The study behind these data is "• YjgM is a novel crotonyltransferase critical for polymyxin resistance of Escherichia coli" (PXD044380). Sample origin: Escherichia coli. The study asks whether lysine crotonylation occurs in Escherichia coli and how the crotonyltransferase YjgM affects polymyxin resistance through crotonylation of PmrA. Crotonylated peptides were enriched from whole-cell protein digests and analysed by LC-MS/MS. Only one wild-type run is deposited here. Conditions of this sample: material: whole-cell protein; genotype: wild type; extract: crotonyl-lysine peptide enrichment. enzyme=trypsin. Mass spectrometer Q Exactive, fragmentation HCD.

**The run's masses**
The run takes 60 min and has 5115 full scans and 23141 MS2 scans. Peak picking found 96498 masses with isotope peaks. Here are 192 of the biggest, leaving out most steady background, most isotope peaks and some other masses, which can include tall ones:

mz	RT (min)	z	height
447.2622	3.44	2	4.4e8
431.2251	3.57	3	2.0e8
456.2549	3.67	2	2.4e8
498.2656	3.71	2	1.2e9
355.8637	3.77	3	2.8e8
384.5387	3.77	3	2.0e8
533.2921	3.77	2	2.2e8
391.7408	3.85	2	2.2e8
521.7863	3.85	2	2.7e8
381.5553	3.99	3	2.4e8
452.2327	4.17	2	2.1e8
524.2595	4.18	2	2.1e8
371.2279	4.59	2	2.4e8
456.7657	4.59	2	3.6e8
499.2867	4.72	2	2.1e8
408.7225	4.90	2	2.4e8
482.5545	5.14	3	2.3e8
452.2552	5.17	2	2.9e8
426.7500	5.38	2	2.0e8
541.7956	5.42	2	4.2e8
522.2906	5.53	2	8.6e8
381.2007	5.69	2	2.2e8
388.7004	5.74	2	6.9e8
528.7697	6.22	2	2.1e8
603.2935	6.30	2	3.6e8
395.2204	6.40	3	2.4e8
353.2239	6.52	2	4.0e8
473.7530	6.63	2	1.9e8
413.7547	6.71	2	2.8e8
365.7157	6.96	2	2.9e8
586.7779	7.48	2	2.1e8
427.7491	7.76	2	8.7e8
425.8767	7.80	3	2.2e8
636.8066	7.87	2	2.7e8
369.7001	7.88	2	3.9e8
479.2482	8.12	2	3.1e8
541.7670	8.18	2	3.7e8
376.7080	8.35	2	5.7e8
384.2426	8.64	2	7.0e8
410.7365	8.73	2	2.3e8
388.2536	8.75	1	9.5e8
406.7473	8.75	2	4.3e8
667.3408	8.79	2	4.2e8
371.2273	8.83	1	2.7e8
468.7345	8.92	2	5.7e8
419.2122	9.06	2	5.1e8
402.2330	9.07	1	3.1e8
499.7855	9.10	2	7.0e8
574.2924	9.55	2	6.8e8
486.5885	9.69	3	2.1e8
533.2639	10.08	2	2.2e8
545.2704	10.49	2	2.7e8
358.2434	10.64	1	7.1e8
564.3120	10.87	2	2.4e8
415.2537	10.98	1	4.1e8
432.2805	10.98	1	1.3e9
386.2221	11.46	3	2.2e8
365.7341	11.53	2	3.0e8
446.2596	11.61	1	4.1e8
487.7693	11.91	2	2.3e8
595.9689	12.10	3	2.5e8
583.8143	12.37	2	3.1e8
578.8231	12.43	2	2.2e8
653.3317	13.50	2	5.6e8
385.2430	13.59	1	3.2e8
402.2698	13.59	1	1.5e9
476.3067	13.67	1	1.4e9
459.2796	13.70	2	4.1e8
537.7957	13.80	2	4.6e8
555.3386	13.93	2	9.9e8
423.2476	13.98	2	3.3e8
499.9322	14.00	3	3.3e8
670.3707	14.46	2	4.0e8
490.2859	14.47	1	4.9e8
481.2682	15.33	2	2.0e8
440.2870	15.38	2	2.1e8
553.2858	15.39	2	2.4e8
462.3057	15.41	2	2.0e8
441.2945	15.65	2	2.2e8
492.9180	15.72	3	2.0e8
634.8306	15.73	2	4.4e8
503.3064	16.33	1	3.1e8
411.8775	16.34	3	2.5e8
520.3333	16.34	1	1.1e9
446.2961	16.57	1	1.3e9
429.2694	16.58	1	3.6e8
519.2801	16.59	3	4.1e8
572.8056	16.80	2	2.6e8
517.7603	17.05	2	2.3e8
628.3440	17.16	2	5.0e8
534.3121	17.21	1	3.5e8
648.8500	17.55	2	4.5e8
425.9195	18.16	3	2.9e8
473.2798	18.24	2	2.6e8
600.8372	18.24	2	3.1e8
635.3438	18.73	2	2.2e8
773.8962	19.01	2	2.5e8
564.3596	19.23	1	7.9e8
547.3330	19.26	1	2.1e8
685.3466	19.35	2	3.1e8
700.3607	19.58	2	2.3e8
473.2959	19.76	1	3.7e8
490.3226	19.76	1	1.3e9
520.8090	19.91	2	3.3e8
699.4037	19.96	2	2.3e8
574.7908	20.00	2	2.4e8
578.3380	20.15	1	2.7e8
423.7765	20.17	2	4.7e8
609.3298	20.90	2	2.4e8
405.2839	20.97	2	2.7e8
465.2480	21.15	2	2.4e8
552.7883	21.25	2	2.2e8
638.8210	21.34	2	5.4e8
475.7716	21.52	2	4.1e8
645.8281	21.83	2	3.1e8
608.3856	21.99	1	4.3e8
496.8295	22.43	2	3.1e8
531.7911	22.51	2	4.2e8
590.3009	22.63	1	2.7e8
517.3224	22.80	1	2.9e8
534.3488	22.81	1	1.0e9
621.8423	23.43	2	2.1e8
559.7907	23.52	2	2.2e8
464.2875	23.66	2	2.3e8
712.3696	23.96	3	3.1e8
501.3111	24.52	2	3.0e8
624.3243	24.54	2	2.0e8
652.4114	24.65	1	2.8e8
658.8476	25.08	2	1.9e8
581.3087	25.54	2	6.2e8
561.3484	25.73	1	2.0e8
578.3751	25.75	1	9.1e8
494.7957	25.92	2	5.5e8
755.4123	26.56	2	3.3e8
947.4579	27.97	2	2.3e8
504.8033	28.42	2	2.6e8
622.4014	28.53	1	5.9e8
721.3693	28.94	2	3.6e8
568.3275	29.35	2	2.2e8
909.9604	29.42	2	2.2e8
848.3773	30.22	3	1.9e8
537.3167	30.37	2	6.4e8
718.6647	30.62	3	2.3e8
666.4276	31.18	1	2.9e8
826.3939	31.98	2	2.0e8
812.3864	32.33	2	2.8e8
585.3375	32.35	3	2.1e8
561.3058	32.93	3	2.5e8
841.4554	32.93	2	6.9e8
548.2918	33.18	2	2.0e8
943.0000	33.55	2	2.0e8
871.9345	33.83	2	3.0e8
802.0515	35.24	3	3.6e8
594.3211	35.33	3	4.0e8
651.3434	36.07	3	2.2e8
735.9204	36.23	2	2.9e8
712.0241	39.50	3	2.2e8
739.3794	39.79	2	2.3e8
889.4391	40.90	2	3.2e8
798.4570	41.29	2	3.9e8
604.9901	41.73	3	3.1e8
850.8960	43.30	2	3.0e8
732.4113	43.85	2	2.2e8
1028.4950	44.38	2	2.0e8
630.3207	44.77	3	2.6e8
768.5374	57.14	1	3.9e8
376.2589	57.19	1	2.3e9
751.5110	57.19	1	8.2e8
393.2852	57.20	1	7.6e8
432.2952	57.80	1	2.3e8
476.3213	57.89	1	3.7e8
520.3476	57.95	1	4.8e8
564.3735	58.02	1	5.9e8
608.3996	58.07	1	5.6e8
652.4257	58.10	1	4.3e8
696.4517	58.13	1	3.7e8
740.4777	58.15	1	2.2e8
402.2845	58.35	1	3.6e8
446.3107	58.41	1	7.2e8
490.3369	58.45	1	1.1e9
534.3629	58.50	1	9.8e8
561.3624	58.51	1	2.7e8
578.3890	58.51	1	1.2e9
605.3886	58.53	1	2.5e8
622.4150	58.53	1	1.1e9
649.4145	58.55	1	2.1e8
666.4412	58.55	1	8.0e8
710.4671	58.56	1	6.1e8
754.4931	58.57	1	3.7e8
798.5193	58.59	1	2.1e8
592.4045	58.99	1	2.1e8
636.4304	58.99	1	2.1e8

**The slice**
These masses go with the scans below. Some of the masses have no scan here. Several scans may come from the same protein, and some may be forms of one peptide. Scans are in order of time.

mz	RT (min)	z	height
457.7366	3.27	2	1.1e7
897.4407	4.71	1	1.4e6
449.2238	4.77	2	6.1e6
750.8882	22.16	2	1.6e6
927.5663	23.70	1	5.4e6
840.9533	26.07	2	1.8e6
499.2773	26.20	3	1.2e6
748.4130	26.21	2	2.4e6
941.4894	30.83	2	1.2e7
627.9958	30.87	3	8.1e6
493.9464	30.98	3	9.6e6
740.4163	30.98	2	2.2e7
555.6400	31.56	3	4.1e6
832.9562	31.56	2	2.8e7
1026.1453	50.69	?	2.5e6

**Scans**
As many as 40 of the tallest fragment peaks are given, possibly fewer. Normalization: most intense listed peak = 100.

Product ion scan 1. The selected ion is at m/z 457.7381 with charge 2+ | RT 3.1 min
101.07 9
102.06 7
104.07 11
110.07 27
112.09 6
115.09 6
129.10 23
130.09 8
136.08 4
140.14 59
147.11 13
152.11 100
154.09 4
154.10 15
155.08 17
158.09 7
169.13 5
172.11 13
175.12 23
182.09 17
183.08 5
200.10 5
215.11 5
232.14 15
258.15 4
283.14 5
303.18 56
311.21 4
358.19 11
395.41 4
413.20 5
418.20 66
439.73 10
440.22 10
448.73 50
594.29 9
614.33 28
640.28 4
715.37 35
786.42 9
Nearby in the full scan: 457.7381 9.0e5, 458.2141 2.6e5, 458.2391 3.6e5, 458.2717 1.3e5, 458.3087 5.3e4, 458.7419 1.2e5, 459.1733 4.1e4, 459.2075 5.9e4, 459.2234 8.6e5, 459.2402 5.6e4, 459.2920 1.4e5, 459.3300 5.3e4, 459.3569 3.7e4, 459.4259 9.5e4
First choice: QATK(+68.03)DAGR, firm
Source protein: Chaperone protein DnaK (dnaK, P0A6Z0)
Annotated peaks:
* 101.07 = a1+
* 112.09 = imm R-NH3
* 158.09 = y1-NH3+
* 172.11 = a2+
* 175.12 = y1+
* 182.09 = b2-H2O+
* 183.08 = b2-NH3+
* 200.10 = b2+
* 215.11 = y2-NH3+
* 232.14 = y2+
* 283.14 = b3-H2O+
* 303.18 = y3+
* 358.19 = y6++
* 413.20 = int. TK(+68.03)D
* 418.20 = y4+
* 440.22 = int. K(+68.03)DAG
* 448.73 = p-H2O++
* 594.29 = b5-H2O+
* 614.33 = y5+
* 715.37 = y6+
* 786.42 = y7+

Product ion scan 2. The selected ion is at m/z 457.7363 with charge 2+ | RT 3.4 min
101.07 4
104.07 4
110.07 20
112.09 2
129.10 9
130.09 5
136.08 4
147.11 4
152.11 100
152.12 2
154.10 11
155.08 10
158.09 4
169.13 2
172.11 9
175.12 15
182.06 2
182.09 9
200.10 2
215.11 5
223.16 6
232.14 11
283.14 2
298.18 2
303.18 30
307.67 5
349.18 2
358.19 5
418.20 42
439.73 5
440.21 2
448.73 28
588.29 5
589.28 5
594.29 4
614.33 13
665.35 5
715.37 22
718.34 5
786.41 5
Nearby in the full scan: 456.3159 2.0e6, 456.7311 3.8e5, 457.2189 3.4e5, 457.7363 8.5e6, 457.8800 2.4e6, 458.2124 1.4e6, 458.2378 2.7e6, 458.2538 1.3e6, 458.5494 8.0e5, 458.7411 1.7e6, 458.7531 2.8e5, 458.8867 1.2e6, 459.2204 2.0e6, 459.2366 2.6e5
Same precursor as scan 1 and at about the same time. Shared peaks include scan 1's y1+, y2+, y3+, y4+, y5+, y6+, y6++ and y7+.
First choice: QATK(+68.03)DAGR, firm
Source protein: Chaperone protein DnaK (dnaK, P0A6Z0)
Annotated peaks:
* 101.07 = a1+
* 112.09 = imm R-NH3
* 158.09 = y1-NH3+
* 172.11 = a2+
* 175.12 = y1+
* 182.09 = b2-H2O+
* 200.10 = b2+
* 215.11 = y2-NH3+
* 232.14 = y2+
* 283.14 = b3-H2O+
* 298.18 = int. TK(+68.03)
* 303.18 = y3+
* 307.67 = y5++
* 349.18 = y6-H2O++
* 358.19 = y6++
* 418.20 = y4+
* 440.21 = int. K(+68.03)DAG
* 448.73 = p-H2O++
* 594.29 = b5-H2O+
* 614.33 = y5+
* 715.37 = y6+
* 786.41 = y7+

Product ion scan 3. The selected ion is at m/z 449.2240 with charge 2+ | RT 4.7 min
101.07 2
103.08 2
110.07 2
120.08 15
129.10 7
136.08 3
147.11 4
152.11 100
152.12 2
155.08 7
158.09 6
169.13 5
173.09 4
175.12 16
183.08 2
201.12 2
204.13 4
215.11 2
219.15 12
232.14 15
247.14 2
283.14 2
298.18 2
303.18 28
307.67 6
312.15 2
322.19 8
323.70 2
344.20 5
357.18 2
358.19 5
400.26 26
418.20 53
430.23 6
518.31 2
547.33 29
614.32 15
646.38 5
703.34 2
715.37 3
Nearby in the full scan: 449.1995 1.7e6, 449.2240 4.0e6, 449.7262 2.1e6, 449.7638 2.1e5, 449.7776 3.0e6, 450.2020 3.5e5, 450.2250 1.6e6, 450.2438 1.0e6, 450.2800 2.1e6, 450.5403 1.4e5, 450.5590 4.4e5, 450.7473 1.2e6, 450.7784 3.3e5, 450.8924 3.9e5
Against scan 2, the neutral mass is about 17.02 Da lighter. The peaks in common include that scan's y1+, y2+, y3+, y4+, y5+, y5++, y6+ and y6++. Moved by the same mass: that scan's b2+ to 183.08.
First choice: (-17.03)-QATK(+68.03)DAGR, firm
Source protein: Chaperone protein DnaK (dnaK, P0A6Z0)
Annotated peaks:
* 101.07 = imm Q
* 155.08 = a2+
* 158.09 = y1-NH3+
* 175.12 = y1+
* 183.08 = b2+
* 215.11 = y2-NH3+
* 232.14 = y2+
* 303.18 = y3+
* 307.67 = y5++
* 358.19 = y6++
* 418.20 = y4+
* 614.32 = y5+
* 715.37 = y6+

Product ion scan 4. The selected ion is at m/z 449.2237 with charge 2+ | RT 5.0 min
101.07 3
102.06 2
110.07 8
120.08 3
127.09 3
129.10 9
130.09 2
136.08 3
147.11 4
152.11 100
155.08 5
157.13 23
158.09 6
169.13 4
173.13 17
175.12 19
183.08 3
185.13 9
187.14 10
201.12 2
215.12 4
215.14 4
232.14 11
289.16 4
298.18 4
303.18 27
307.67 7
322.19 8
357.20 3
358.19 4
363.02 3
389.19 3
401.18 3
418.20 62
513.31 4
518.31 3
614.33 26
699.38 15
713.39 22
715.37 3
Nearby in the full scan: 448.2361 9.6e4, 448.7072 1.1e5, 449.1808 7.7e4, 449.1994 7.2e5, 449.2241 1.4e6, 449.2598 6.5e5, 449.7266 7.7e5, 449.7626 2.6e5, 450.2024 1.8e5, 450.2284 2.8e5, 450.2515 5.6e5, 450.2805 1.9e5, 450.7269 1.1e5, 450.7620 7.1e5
The same precursor as scan 3 and at about the same time. Shared peaks include that scan's y1+, y2+, y3+, y4+, y5+, y5++, y6+ and y6++.
First choice: (-17.03)-QATK(+68.03)DAGR, firm
Source protein: Chaperone protein DnaK (dnaK, P0A6Z0)
Annotated peaks:
* 101.07 = imm Q
* 155.08 = a2+
* 158.09 = y1-NH3+
* 175.12 = y1+
* 183.08 = b2+
* 215.12 = y2-NH3+
* 232.14 = y2+
* 303.18 = y3+
* 307.67 = y5++
* 358.19 = y6++
* 401.18 = y4-NH3+
* 418.20 = y4+
* 614.33 = y5+
* 715.37 = y6+

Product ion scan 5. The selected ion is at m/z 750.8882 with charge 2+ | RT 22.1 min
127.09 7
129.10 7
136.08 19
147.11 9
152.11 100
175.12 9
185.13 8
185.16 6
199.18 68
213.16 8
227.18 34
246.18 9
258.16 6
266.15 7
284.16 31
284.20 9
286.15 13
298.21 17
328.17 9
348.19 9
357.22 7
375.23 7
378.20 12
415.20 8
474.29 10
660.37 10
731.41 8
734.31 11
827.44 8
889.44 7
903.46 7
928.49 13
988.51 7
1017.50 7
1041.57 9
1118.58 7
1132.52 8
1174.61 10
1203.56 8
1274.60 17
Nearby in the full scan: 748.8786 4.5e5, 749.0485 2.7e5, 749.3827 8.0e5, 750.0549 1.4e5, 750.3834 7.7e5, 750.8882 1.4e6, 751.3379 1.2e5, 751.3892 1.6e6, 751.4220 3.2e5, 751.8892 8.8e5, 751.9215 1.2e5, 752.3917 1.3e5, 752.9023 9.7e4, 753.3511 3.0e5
First choice: IIAADNGDAWVEVK, firm
Source protein: Chaperone protein DnaK (dnaK, P0A6Z0)
Annotated peaks:
* 129.10 = y1-H2O+
* 147.11 = y1+
* 185.13 = int. IA
* 199.18 = a2+
* 227.18 = b2+
* 246.18 = y2+
* 258.16 = int. WV-CO
* 286.15 = int. WV
* 298.21 = b3+
* 357.22 = y3-H2O+
* 375.23 = y3+
* 474.29 = y4+
* 660.37 = y5+
* 731.41 = y6+
* 903.46 = y8+
* 1017.50 = y9+
* 1132.52 = y10+
* 1203.56 = y11+
* 1274.60 = y12+

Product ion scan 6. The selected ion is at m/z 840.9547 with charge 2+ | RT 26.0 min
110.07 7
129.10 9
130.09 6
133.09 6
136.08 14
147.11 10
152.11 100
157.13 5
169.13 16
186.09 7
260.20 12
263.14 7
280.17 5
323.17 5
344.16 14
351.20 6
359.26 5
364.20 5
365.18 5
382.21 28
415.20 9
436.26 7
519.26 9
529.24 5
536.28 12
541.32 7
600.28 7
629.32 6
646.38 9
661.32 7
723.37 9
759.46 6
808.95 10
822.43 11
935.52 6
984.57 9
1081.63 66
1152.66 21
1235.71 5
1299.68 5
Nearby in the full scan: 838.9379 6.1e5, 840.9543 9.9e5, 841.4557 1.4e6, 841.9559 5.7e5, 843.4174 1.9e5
First choice: GQK(+68.03)M(+15.99)APPQISAEVLK, firm
Source protein: Chaperone protein DnaK (dnaK, P0A6Z0)
Annotated peaks:
* 129.10 = y1-H2O+
* 130.09 = y1-NH3+
* 147.11 = y1+
* 186.09 = b2+
* 260.20 = y2+
* 323.17 = int. PPQ
* 344.16 = int. K(+68.03)M(+15.99)
* 359.26 = y3+
* 364.20 = b3-H2O+
* 365.18 = b3-NH3+
* 382.21 = b3+
* 415.20 = int. K(+68.03)M(+15.99)A
* 436.26 = int. PPQI
* 529.24 = b4+
* 536.28 = b5-CH4SO+
* 541.32 = y10++
* 600.28 = b5+
* 646.38 = y6+
* 759.46 = y7+
* 808.95 = p-CH4SO++
* 984.57 = y9+
* 1081.63 = y10+
* 1152.66 = y11+
* 1299.68 = y12+

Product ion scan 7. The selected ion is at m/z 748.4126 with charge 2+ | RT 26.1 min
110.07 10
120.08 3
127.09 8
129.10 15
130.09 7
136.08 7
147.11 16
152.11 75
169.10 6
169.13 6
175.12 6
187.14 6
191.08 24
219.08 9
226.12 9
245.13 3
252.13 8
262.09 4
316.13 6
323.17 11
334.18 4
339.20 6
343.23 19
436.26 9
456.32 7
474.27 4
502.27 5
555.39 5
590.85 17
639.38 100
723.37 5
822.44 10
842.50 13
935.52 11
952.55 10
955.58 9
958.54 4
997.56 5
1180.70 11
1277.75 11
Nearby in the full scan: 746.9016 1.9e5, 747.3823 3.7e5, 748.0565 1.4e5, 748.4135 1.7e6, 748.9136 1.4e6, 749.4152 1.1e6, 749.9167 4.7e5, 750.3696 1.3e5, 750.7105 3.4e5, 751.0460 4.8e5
First choice: M(+15.99)APPQISAEVLK(+68.03)K, firm
Source protein: Chaperone protein DnaK (dnaK, P0A6Z0)
Annotated peaks:
* 129.10 = y1-H2O+
* 130.09 = y1-NH3+
* 147.11 = y1+
* 169.10 = int. AP
* 191.08 = a2+
* 219.08 = b2+
* 226.12 = int. PQ
* 252.13 = b3-CH4SO+
* 316.13 = b3+
* 323.17 = int. PPQ
* 339.20 = int. PQI
* 343.23 = y2+
* 436.26 = int. PPQI
* 456.32 = y3+
* 555.39 = y4+
* 590.85 = y10++
* 639.38 = y11++
* 842.50 = y7+
* 955.58 = y8+
* 1180.70 = y10+
* 1277.75 = y11+

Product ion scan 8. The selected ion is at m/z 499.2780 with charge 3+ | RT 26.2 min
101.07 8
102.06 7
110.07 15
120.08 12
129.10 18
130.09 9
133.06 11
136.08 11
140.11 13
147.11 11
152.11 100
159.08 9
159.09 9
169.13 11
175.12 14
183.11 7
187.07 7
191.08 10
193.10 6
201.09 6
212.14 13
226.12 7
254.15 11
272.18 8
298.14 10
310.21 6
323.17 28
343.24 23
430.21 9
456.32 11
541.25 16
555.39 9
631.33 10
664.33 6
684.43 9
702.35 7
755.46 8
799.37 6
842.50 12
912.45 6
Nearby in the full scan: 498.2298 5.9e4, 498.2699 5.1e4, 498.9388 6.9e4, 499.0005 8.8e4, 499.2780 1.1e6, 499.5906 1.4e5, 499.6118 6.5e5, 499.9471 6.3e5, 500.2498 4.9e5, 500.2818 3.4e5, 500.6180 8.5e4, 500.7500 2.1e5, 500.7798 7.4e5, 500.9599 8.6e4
The same neutral mass as scan 7, in a different charge state and at about the same time. The peaks in common include that scan's y1+, y2+, y3+, y4+ and y7+.
First choice: M(+15.99)APPQISAEVLK(+68.03)K, firm
Source protein: Chaperone protein DnaK (dnaK, P0A6Z0)
Annotated peaks:
* 101.07 = imm Q
* 102.06 = imm E
* 129.10 = y1-H2O+
* 130.09 = y1-NH3+
* 147.11 = y1+
* 191.08 = a2+
* 323.17 = int. PPQ
* 343.24 = y2+
* 456.32 = y3+
* 541.25 = b5+
* 555.39 = y4+
* 684.43 = y5+
* 755.46 = y6+
* 842.50 = y7+

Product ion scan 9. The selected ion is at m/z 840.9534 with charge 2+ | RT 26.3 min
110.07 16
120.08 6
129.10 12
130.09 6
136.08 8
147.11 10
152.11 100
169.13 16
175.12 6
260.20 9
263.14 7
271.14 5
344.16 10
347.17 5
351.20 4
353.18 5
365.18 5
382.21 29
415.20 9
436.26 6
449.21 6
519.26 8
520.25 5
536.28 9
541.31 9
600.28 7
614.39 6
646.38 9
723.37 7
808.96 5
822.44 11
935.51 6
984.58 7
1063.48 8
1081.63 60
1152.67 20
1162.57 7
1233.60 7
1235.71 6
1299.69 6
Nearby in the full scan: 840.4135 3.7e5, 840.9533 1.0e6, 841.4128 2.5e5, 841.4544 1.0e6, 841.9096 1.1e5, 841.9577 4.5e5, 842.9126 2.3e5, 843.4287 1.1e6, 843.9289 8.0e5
The same precursor as scan 6 and at about the same time. Recurring here: scan 6's y1+, y2+, y6+, y9+, y10+, y10++, y11+ and y12+.
First choice: GQK(+68.03)M(+15.99)APPQISAEVLK, firm
Source protein: Chaperone protein DnaK (dnaK, P0A6Z0)
Annotated peaks:
* 129.10 = y1-H2O+
* 130.09 = y1-NH3+
* 147.11 = y1+
* 260.20 = y2+
* 365.18 = b3-NH3+
* 382.21 = b3+
* 415.20 = int. K(+68.03)M(+15.99)A
* 436.26 = int. PPQI
* 536.28 = b5-CH4SO+
* 541.31 = y10++
* 600.28 = b5+
* 646.38 = y6+
* 808.96 = p-CH4SO++
* 984.58 = y9+
* 1081.63 = y10+
* 1152.67 = y11+
* 1235.71 = y12-CH4SO+
* 1299.69 = y12+

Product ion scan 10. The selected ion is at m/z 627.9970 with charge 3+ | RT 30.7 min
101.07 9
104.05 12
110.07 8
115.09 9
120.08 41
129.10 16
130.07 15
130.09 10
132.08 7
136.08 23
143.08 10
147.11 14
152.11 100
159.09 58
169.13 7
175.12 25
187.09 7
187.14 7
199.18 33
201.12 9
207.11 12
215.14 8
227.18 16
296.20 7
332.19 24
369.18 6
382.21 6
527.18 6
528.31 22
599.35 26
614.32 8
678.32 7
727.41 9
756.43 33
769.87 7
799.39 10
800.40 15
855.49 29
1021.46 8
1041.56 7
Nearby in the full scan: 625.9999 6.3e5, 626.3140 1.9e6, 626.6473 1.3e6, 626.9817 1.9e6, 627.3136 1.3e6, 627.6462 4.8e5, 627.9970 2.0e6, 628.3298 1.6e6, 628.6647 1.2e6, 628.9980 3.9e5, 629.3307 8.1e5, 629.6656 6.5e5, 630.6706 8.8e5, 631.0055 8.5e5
Against scan 5, the neutral mass is about 381.21 Da heavier. The peaks in common include scan 5's b2+ and y1+. Moved by the same mass: that scan's y3+ to 756.43 (y6+ here), y4+ to 855.49 (y7+ here), y5+ to 1041.56 (y8+ here).
First choice: IIAADNGDAWVEVK(+68.03)GQK, firm
Source protein: Chaperone protein DnaK (dnaK, P0A6Z0)
Annotated peaks:
* 101.07 = imm Q
* 129.10 = y1-H2O+
* 130.09 = y1-NH3+
* 147.11 = y1+
* 159.09 = imm W
* 199.18 = a2+
* 227.18 = b2+
* 332.19 = y3+
* 382.21 = int. K(+68.03)GQ
* 528.31 = y4+
* 614.32 = y10++
* 756.43 = y6+
* 855.49 = y7+
* 1041.56 = y8+

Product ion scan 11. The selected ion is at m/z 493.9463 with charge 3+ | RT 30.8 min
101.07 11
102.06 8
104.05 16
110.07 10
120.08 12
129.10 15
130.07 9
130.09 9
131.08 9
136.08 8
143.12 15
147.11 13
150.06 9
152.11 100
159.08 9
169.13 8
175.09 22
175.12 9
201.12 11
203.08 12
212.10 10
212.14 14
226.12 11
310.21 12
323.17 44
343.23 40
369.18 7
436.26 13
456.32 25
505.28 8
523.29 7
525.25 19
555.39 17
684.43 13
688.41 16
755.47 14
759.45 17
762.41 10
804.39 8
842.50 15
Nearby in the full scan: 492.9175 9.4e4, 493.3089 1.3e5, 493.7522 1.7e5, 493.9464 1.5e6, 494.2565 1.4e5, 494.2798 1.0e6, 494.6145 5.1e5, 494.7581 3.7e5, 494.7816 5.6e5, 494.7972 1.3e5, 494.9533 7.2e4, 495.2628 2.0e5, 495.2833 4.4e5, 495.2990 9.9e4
Against scan 7, this peptide measures about 15.99 Da lighter. Recurring here: scan 7's y1+, y2+, y3+, y4+ and y7+. Shifted by that mass: scan 7's b2+ to 203.08.
First choice: MAPPQISAEVLK(+68.03)K, firm
Source protein: Chaperone protein DnaK (dnaK, P0A6Z0)
Annotated peaks:
* 101.07 = imm Q
* 102.06 = imm E
* 104.05 = imm M
* 129.10 = y1-H2O+
* 130.09 = y1-NH3+
* 147.11 = y1+
* 175.09 = a2+
* 203.08 = b2+
* 323.17 = int. PPQ
* 343.23 = y2+
* 436.26 = int. PPQI
* 456.32 = y3+
* 525.25 = b5+
* 555.39 = y4+
* 684.43 = y5+
* 755.47 = y6+
* 842.50 = y7+

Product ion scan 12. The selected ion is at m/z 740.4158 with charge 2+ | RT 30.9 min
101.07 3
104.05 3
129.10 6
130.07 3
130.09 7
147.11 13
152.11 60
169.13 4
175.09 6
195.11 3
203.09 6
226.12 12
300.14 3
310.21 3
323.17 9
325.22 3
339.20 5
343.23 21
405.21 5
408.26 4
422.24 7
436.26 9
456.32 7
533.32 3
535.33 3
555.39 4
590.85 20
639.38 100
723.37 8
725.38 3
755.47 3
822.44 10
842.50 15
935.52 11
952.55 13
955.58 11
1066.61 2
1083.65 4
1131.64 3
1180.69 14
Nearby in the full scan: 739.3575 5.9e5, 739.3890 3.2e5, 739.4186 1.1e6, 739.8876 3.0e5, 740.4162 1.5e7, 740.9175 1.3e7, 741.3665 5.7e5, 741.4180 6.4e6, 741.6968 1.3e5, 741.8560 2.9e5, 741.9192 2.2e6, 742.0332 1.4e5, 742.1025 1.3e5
The same neutral mass as scan 11, at another charge and at about the same time. The peaks in common include that scan's b2+, y1+, y2+, y3+, y4+, y6+ and y7+.
First choice: MAPPQISAEVLK(+68.03)K, firm
Source protein: Chaperone protein DnaK (dnaK, P0A6Z0)
Annotated peaks:
* 101.07 = imm Q
* 104.05 = imm M
* 129.10 = y1-H2O+
* 130.09 = y1-NH3+
* 147.11 = y1+
* 175.09 = a2+
* 195.11 = int. PP
* 203.09 = b2+
* 226.12 = int. PQ
* 300.14 = b3+
* 310.21 = int. LK(+68.03)
* 323.17 = int. PPQ
* 325.22 = y2-H2O+
* 339.20 = int. PQI
* 343.23 = y2+
* 436.26 = int. PPQI
* 456.32 = y3+
* 533.32 = y9-H2O++
* 555.39 = y4+
* 590.85 = y10++
* 639.38 = y11++
* 755.47 = y6+
* 842.50 = y7+
* 955.58 = y8+
* 1066.61 = y9-NH3+
* 1083.65 = y9+
* 1180.69 = y10+

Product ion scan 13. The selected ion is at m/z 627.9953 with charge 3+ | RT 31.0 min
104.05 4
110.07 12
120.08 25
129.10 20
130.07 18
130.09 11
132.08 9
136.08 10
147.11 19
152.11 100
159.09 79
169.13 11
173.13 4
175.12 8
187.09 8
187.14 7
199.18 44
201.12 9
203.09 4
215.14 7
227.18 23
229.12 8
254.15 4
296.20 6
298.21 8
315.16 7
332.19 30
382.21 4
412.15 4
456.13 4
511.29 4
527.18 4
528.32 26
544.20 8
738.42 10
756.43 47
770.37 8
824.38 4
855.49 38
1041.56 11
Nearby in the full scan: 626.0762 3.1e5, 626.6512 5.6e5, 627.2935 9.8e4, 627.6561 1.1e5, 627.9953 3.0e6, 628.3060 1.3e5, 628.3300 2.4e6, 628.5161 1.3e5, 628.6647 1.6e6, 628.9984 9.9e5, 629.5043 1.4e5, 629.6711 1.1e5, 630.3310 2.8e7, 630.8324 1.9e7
Same precursor as scan 10 and at about the same time. Shared peaks include scan 10's b2+, y1+, y3+, y4+, y6+ and y7+.
First choice: IIAADNGDAWVEVK(+68.03)GQK, firm
Source protein: Chaperone protein DnaK (dnaK, P0A6Z0)
Annotated peaks:
* 129.10 = y1-H2O+
* 130.09 = y1-NH3+
* 147.11 = y1+
* 159.09 = imm W
* 199.18 = a2+
* 201.12 = int. VE-CO
* 227.18 = b2+
* 229.12 = int. VE
* 254.15 = int. K(+68.03)G
* 296.20 = int. VK(+68.03)
* 298.21 = b3+
* 315.16 = y3-NH3+
* 332.19 = y3+
* 382.21 = int. K(+68.03)GQ
* 511.29 = y4-NH3+
* 528.32 = y4+
* 738.42 = y6-H2O+
* 756.43 = y6+
* 770.37 = b8+
* 824.38 = b9-NH3+
* 855.49 = y7+

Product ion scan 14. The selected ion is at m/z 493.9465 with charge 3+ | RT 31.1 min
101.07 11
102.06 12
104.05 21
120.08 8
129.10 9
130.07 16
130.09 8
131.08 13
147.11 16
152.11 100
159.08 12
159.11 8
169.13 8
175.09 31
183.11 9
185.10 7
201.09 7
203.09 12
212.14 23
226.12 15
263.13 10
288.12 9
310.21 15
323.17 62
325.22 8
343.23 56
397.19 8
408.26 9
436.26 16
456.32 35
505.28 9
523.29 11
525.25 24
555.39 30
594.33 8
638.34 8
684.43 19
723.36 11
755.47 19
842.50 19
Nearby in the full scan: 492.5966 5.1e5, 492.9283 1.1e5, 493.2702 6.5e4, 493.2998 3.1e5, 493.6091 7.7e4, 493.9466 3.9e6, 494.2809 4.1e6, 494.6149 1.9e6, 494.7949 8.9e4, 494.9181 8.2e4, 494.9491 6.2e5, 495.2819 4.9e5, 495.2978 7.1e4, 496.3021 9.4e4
The same precursor as scan 11 and at about the same time. Recurring here: scan 11's b5+, y1+, y2+, y3+, y4+, y5+, y6+ and y7+.
First choice: MAPPQISAEVLK(+68.03)K, firm
Source protein: Chaperone protein DnaK (dnaK, P0A6Z0)
Annotated peaks:
* 101.07 = imm Q
* 102.06 = imm E
* 104.05 = imm M
* 129.10 = y1-H2O+
* 130.09 = y1-NH3+
* 131.08 = int. SA-CO
* 147.11 = y1+
* 159.08 = int. SA
* 175.09 = a2+
* 201.09 = int. AE
* 203.09 = b2+
* 226.12 = int. PQ
* 288.12 = int. SAE
* 310.21 = int. LK(+68.03)
* 323.17 = int. PPQ
* 325.22 = y2-H2O+
* 343.23 = y2+
* 397.19 = b4+
* 436.26 = int. PPQI
* 456.32 = y3+
* 525.25 = b5+
* 555.39 = y4+
* 594.33 = int. PPQISA
* 638.34 = b6+
* 684.43 = y5+
* 755.47 = y6+
* 842.50 = y7+

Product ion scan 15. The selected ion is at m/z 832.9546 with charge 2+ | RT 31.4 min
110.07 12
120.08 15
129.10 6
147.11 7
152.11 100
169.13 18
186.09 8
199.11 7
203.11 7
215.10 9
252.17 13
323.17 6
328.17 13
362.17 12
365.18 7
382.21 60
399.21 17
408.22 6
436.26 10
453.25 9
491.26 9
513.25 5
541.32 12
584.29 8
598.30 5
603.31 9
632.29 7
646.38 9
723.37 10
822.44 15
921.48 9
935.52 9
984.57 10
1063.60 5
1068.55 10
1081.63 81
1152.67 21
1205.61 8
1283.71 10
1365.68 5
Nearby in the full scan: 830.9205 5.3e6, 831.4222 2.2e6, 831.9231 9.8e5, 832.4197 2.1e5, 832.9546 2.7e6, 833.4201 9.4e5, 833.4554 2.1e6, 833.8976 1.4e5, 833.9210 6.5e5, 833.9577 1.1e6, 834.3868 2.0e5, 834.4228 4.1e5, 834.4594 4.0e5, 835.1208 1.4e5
Relative to scan 9, this peptide measures about 16.00 Da lighter. The peaks in common include that scan's b3+, y1+, y6+, y9+, y10+, y10++ and y11+. Shifted by that mass: that scan's b5+ to 584.29, y12+ to 1283.71.
First choice: GQK(+68.03)MAPPQISAEVLK, firm
Source protein: Chaperone protein DnaK (dnaK, P0A6Z0)
Annotated peaks:
* 129.10 = y1-H2O+
* 147.11 = y1+
* 186.09 = b2+
* 323.17 = int. PPQ
* 328.17 = int. K(+68.03)M
* 365.18 = b3-NH3+
* 382.21 = b3+
* 399.21 = int. K(+68.03)MA
* 513.25 = b4+
* 541.32 = y10++
* 584.29 = b5+
* 646.38 = y6+
* 984.57 = y9+
* 1081.63 = y10+
* 1152.67 = y11+
* 1283.71 = y12+
Probable second peptide in the scan: DVFVHFSAIQGNGFK/2 at m/z 833.42, with b2+ 215.10, b3+ 362.17, b5+ 598.30, y9+ 921.48, y10+ 1068.55, y11+ 1205.61

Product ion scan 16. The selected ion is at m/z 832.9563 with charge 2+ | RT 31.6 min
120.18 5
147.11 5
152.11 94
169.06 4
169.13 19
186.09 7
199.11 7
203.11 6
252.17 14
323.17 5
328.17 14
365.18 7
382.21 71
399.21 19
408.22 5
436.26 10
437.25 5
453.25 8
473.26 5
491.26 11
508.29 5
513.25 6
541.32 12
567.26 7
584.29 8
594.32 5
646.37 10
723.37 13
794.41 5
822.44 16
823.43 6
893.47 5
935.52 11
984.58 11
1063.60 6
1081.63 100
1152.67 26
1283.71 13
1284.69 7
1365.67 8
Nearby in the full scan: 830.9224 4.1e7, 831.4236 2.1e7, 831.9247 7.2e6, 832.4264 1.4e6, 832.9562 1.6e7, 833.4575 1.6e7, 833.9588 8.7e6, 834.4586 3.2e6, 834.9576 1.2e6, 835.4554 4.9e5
The same precursor as scan 15 and at about the same time. Shared peaks include that scan's b5+, y1+, y6+, y9+, y10+, y10++, y11+ and y12+.
First choice: GQK(+68.03)MAPPQISAEVLK, firm
Source protein: Chaperone protein DnaK (dnaK, P0A6Z0)
Annotated peaks:
* 147.11 = y1+
* 169.06 = b2-NH3+
* 186.09 = b2+
* 323.17 = int. PPQ
* 328.17 = int. K(+68.03)M
* 365.18 = b3-NH3+
* 382.21 = b3+
* 399.21 = int. K(+68.03)MA
* 513.25 = b4+
* 541.32 = y10++
* 567.26 = b5-NH3+
* 584.29 = b5+
* 594.32 = int. PPQISA
* 646.37 = y6+
* 984.58 = y9+
* 1081.63 = y10+
* 1152.67 = y11+
* 1283.71 = y12+

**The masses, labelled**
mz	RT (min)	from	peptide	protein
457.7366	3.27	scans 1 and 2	QATK(+68.03)DAGR	dnaK
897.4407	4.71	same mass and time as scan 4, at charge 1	(-17.03)-QATK(+68.03)DAGR	dnaK
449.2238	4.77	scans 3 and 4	(-17.03)-QATK(+68.03)DAGR	dnaK
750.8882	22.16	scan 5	IIAADNGDAWVEVK	dnaK
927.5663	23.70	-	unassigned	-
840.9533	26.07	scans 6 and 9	GQK(+68.03)M(+15.99)APPQISAEVLK	dnaK
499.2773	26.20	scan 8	M(+15.99)APPQISAEVLK(+68.03)K	dnaK
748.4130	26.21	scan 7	M(+15.99)APPQISAEVLK(+68.03)K	dnaK
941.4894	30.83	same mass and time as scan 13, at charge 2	IIAADNGDAWVEVK(+68.03)GQK	dnaK
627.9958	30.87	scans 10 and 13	IIAADNGDAWVEVK(+68.03)GQK	dnaK
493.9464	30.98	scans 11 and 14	MAPPQISAEVLK(+68.03)K	dnaK
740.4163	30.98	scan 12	MAPPQISAEVLK(+68.03)K	dnaK
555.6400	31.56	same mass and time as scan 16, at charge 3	GQK(+68.03)MAPPQISAEVLK	dnaK
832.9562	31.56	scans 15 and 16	GQK(+68.03)MAPPQISAEVLK	dnaK
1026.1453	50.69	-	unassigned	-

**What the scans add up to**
- Scans 1, 2, 3, 4, 5, 6, 7, 8, 9, 10, 11, 12, 13, 14, 15 and 16: 5 peptides of Chaperone protein DnaK (dnaK, P0A6Z0). These scans cover residues 93-122 and 152-159 of its 638 residues.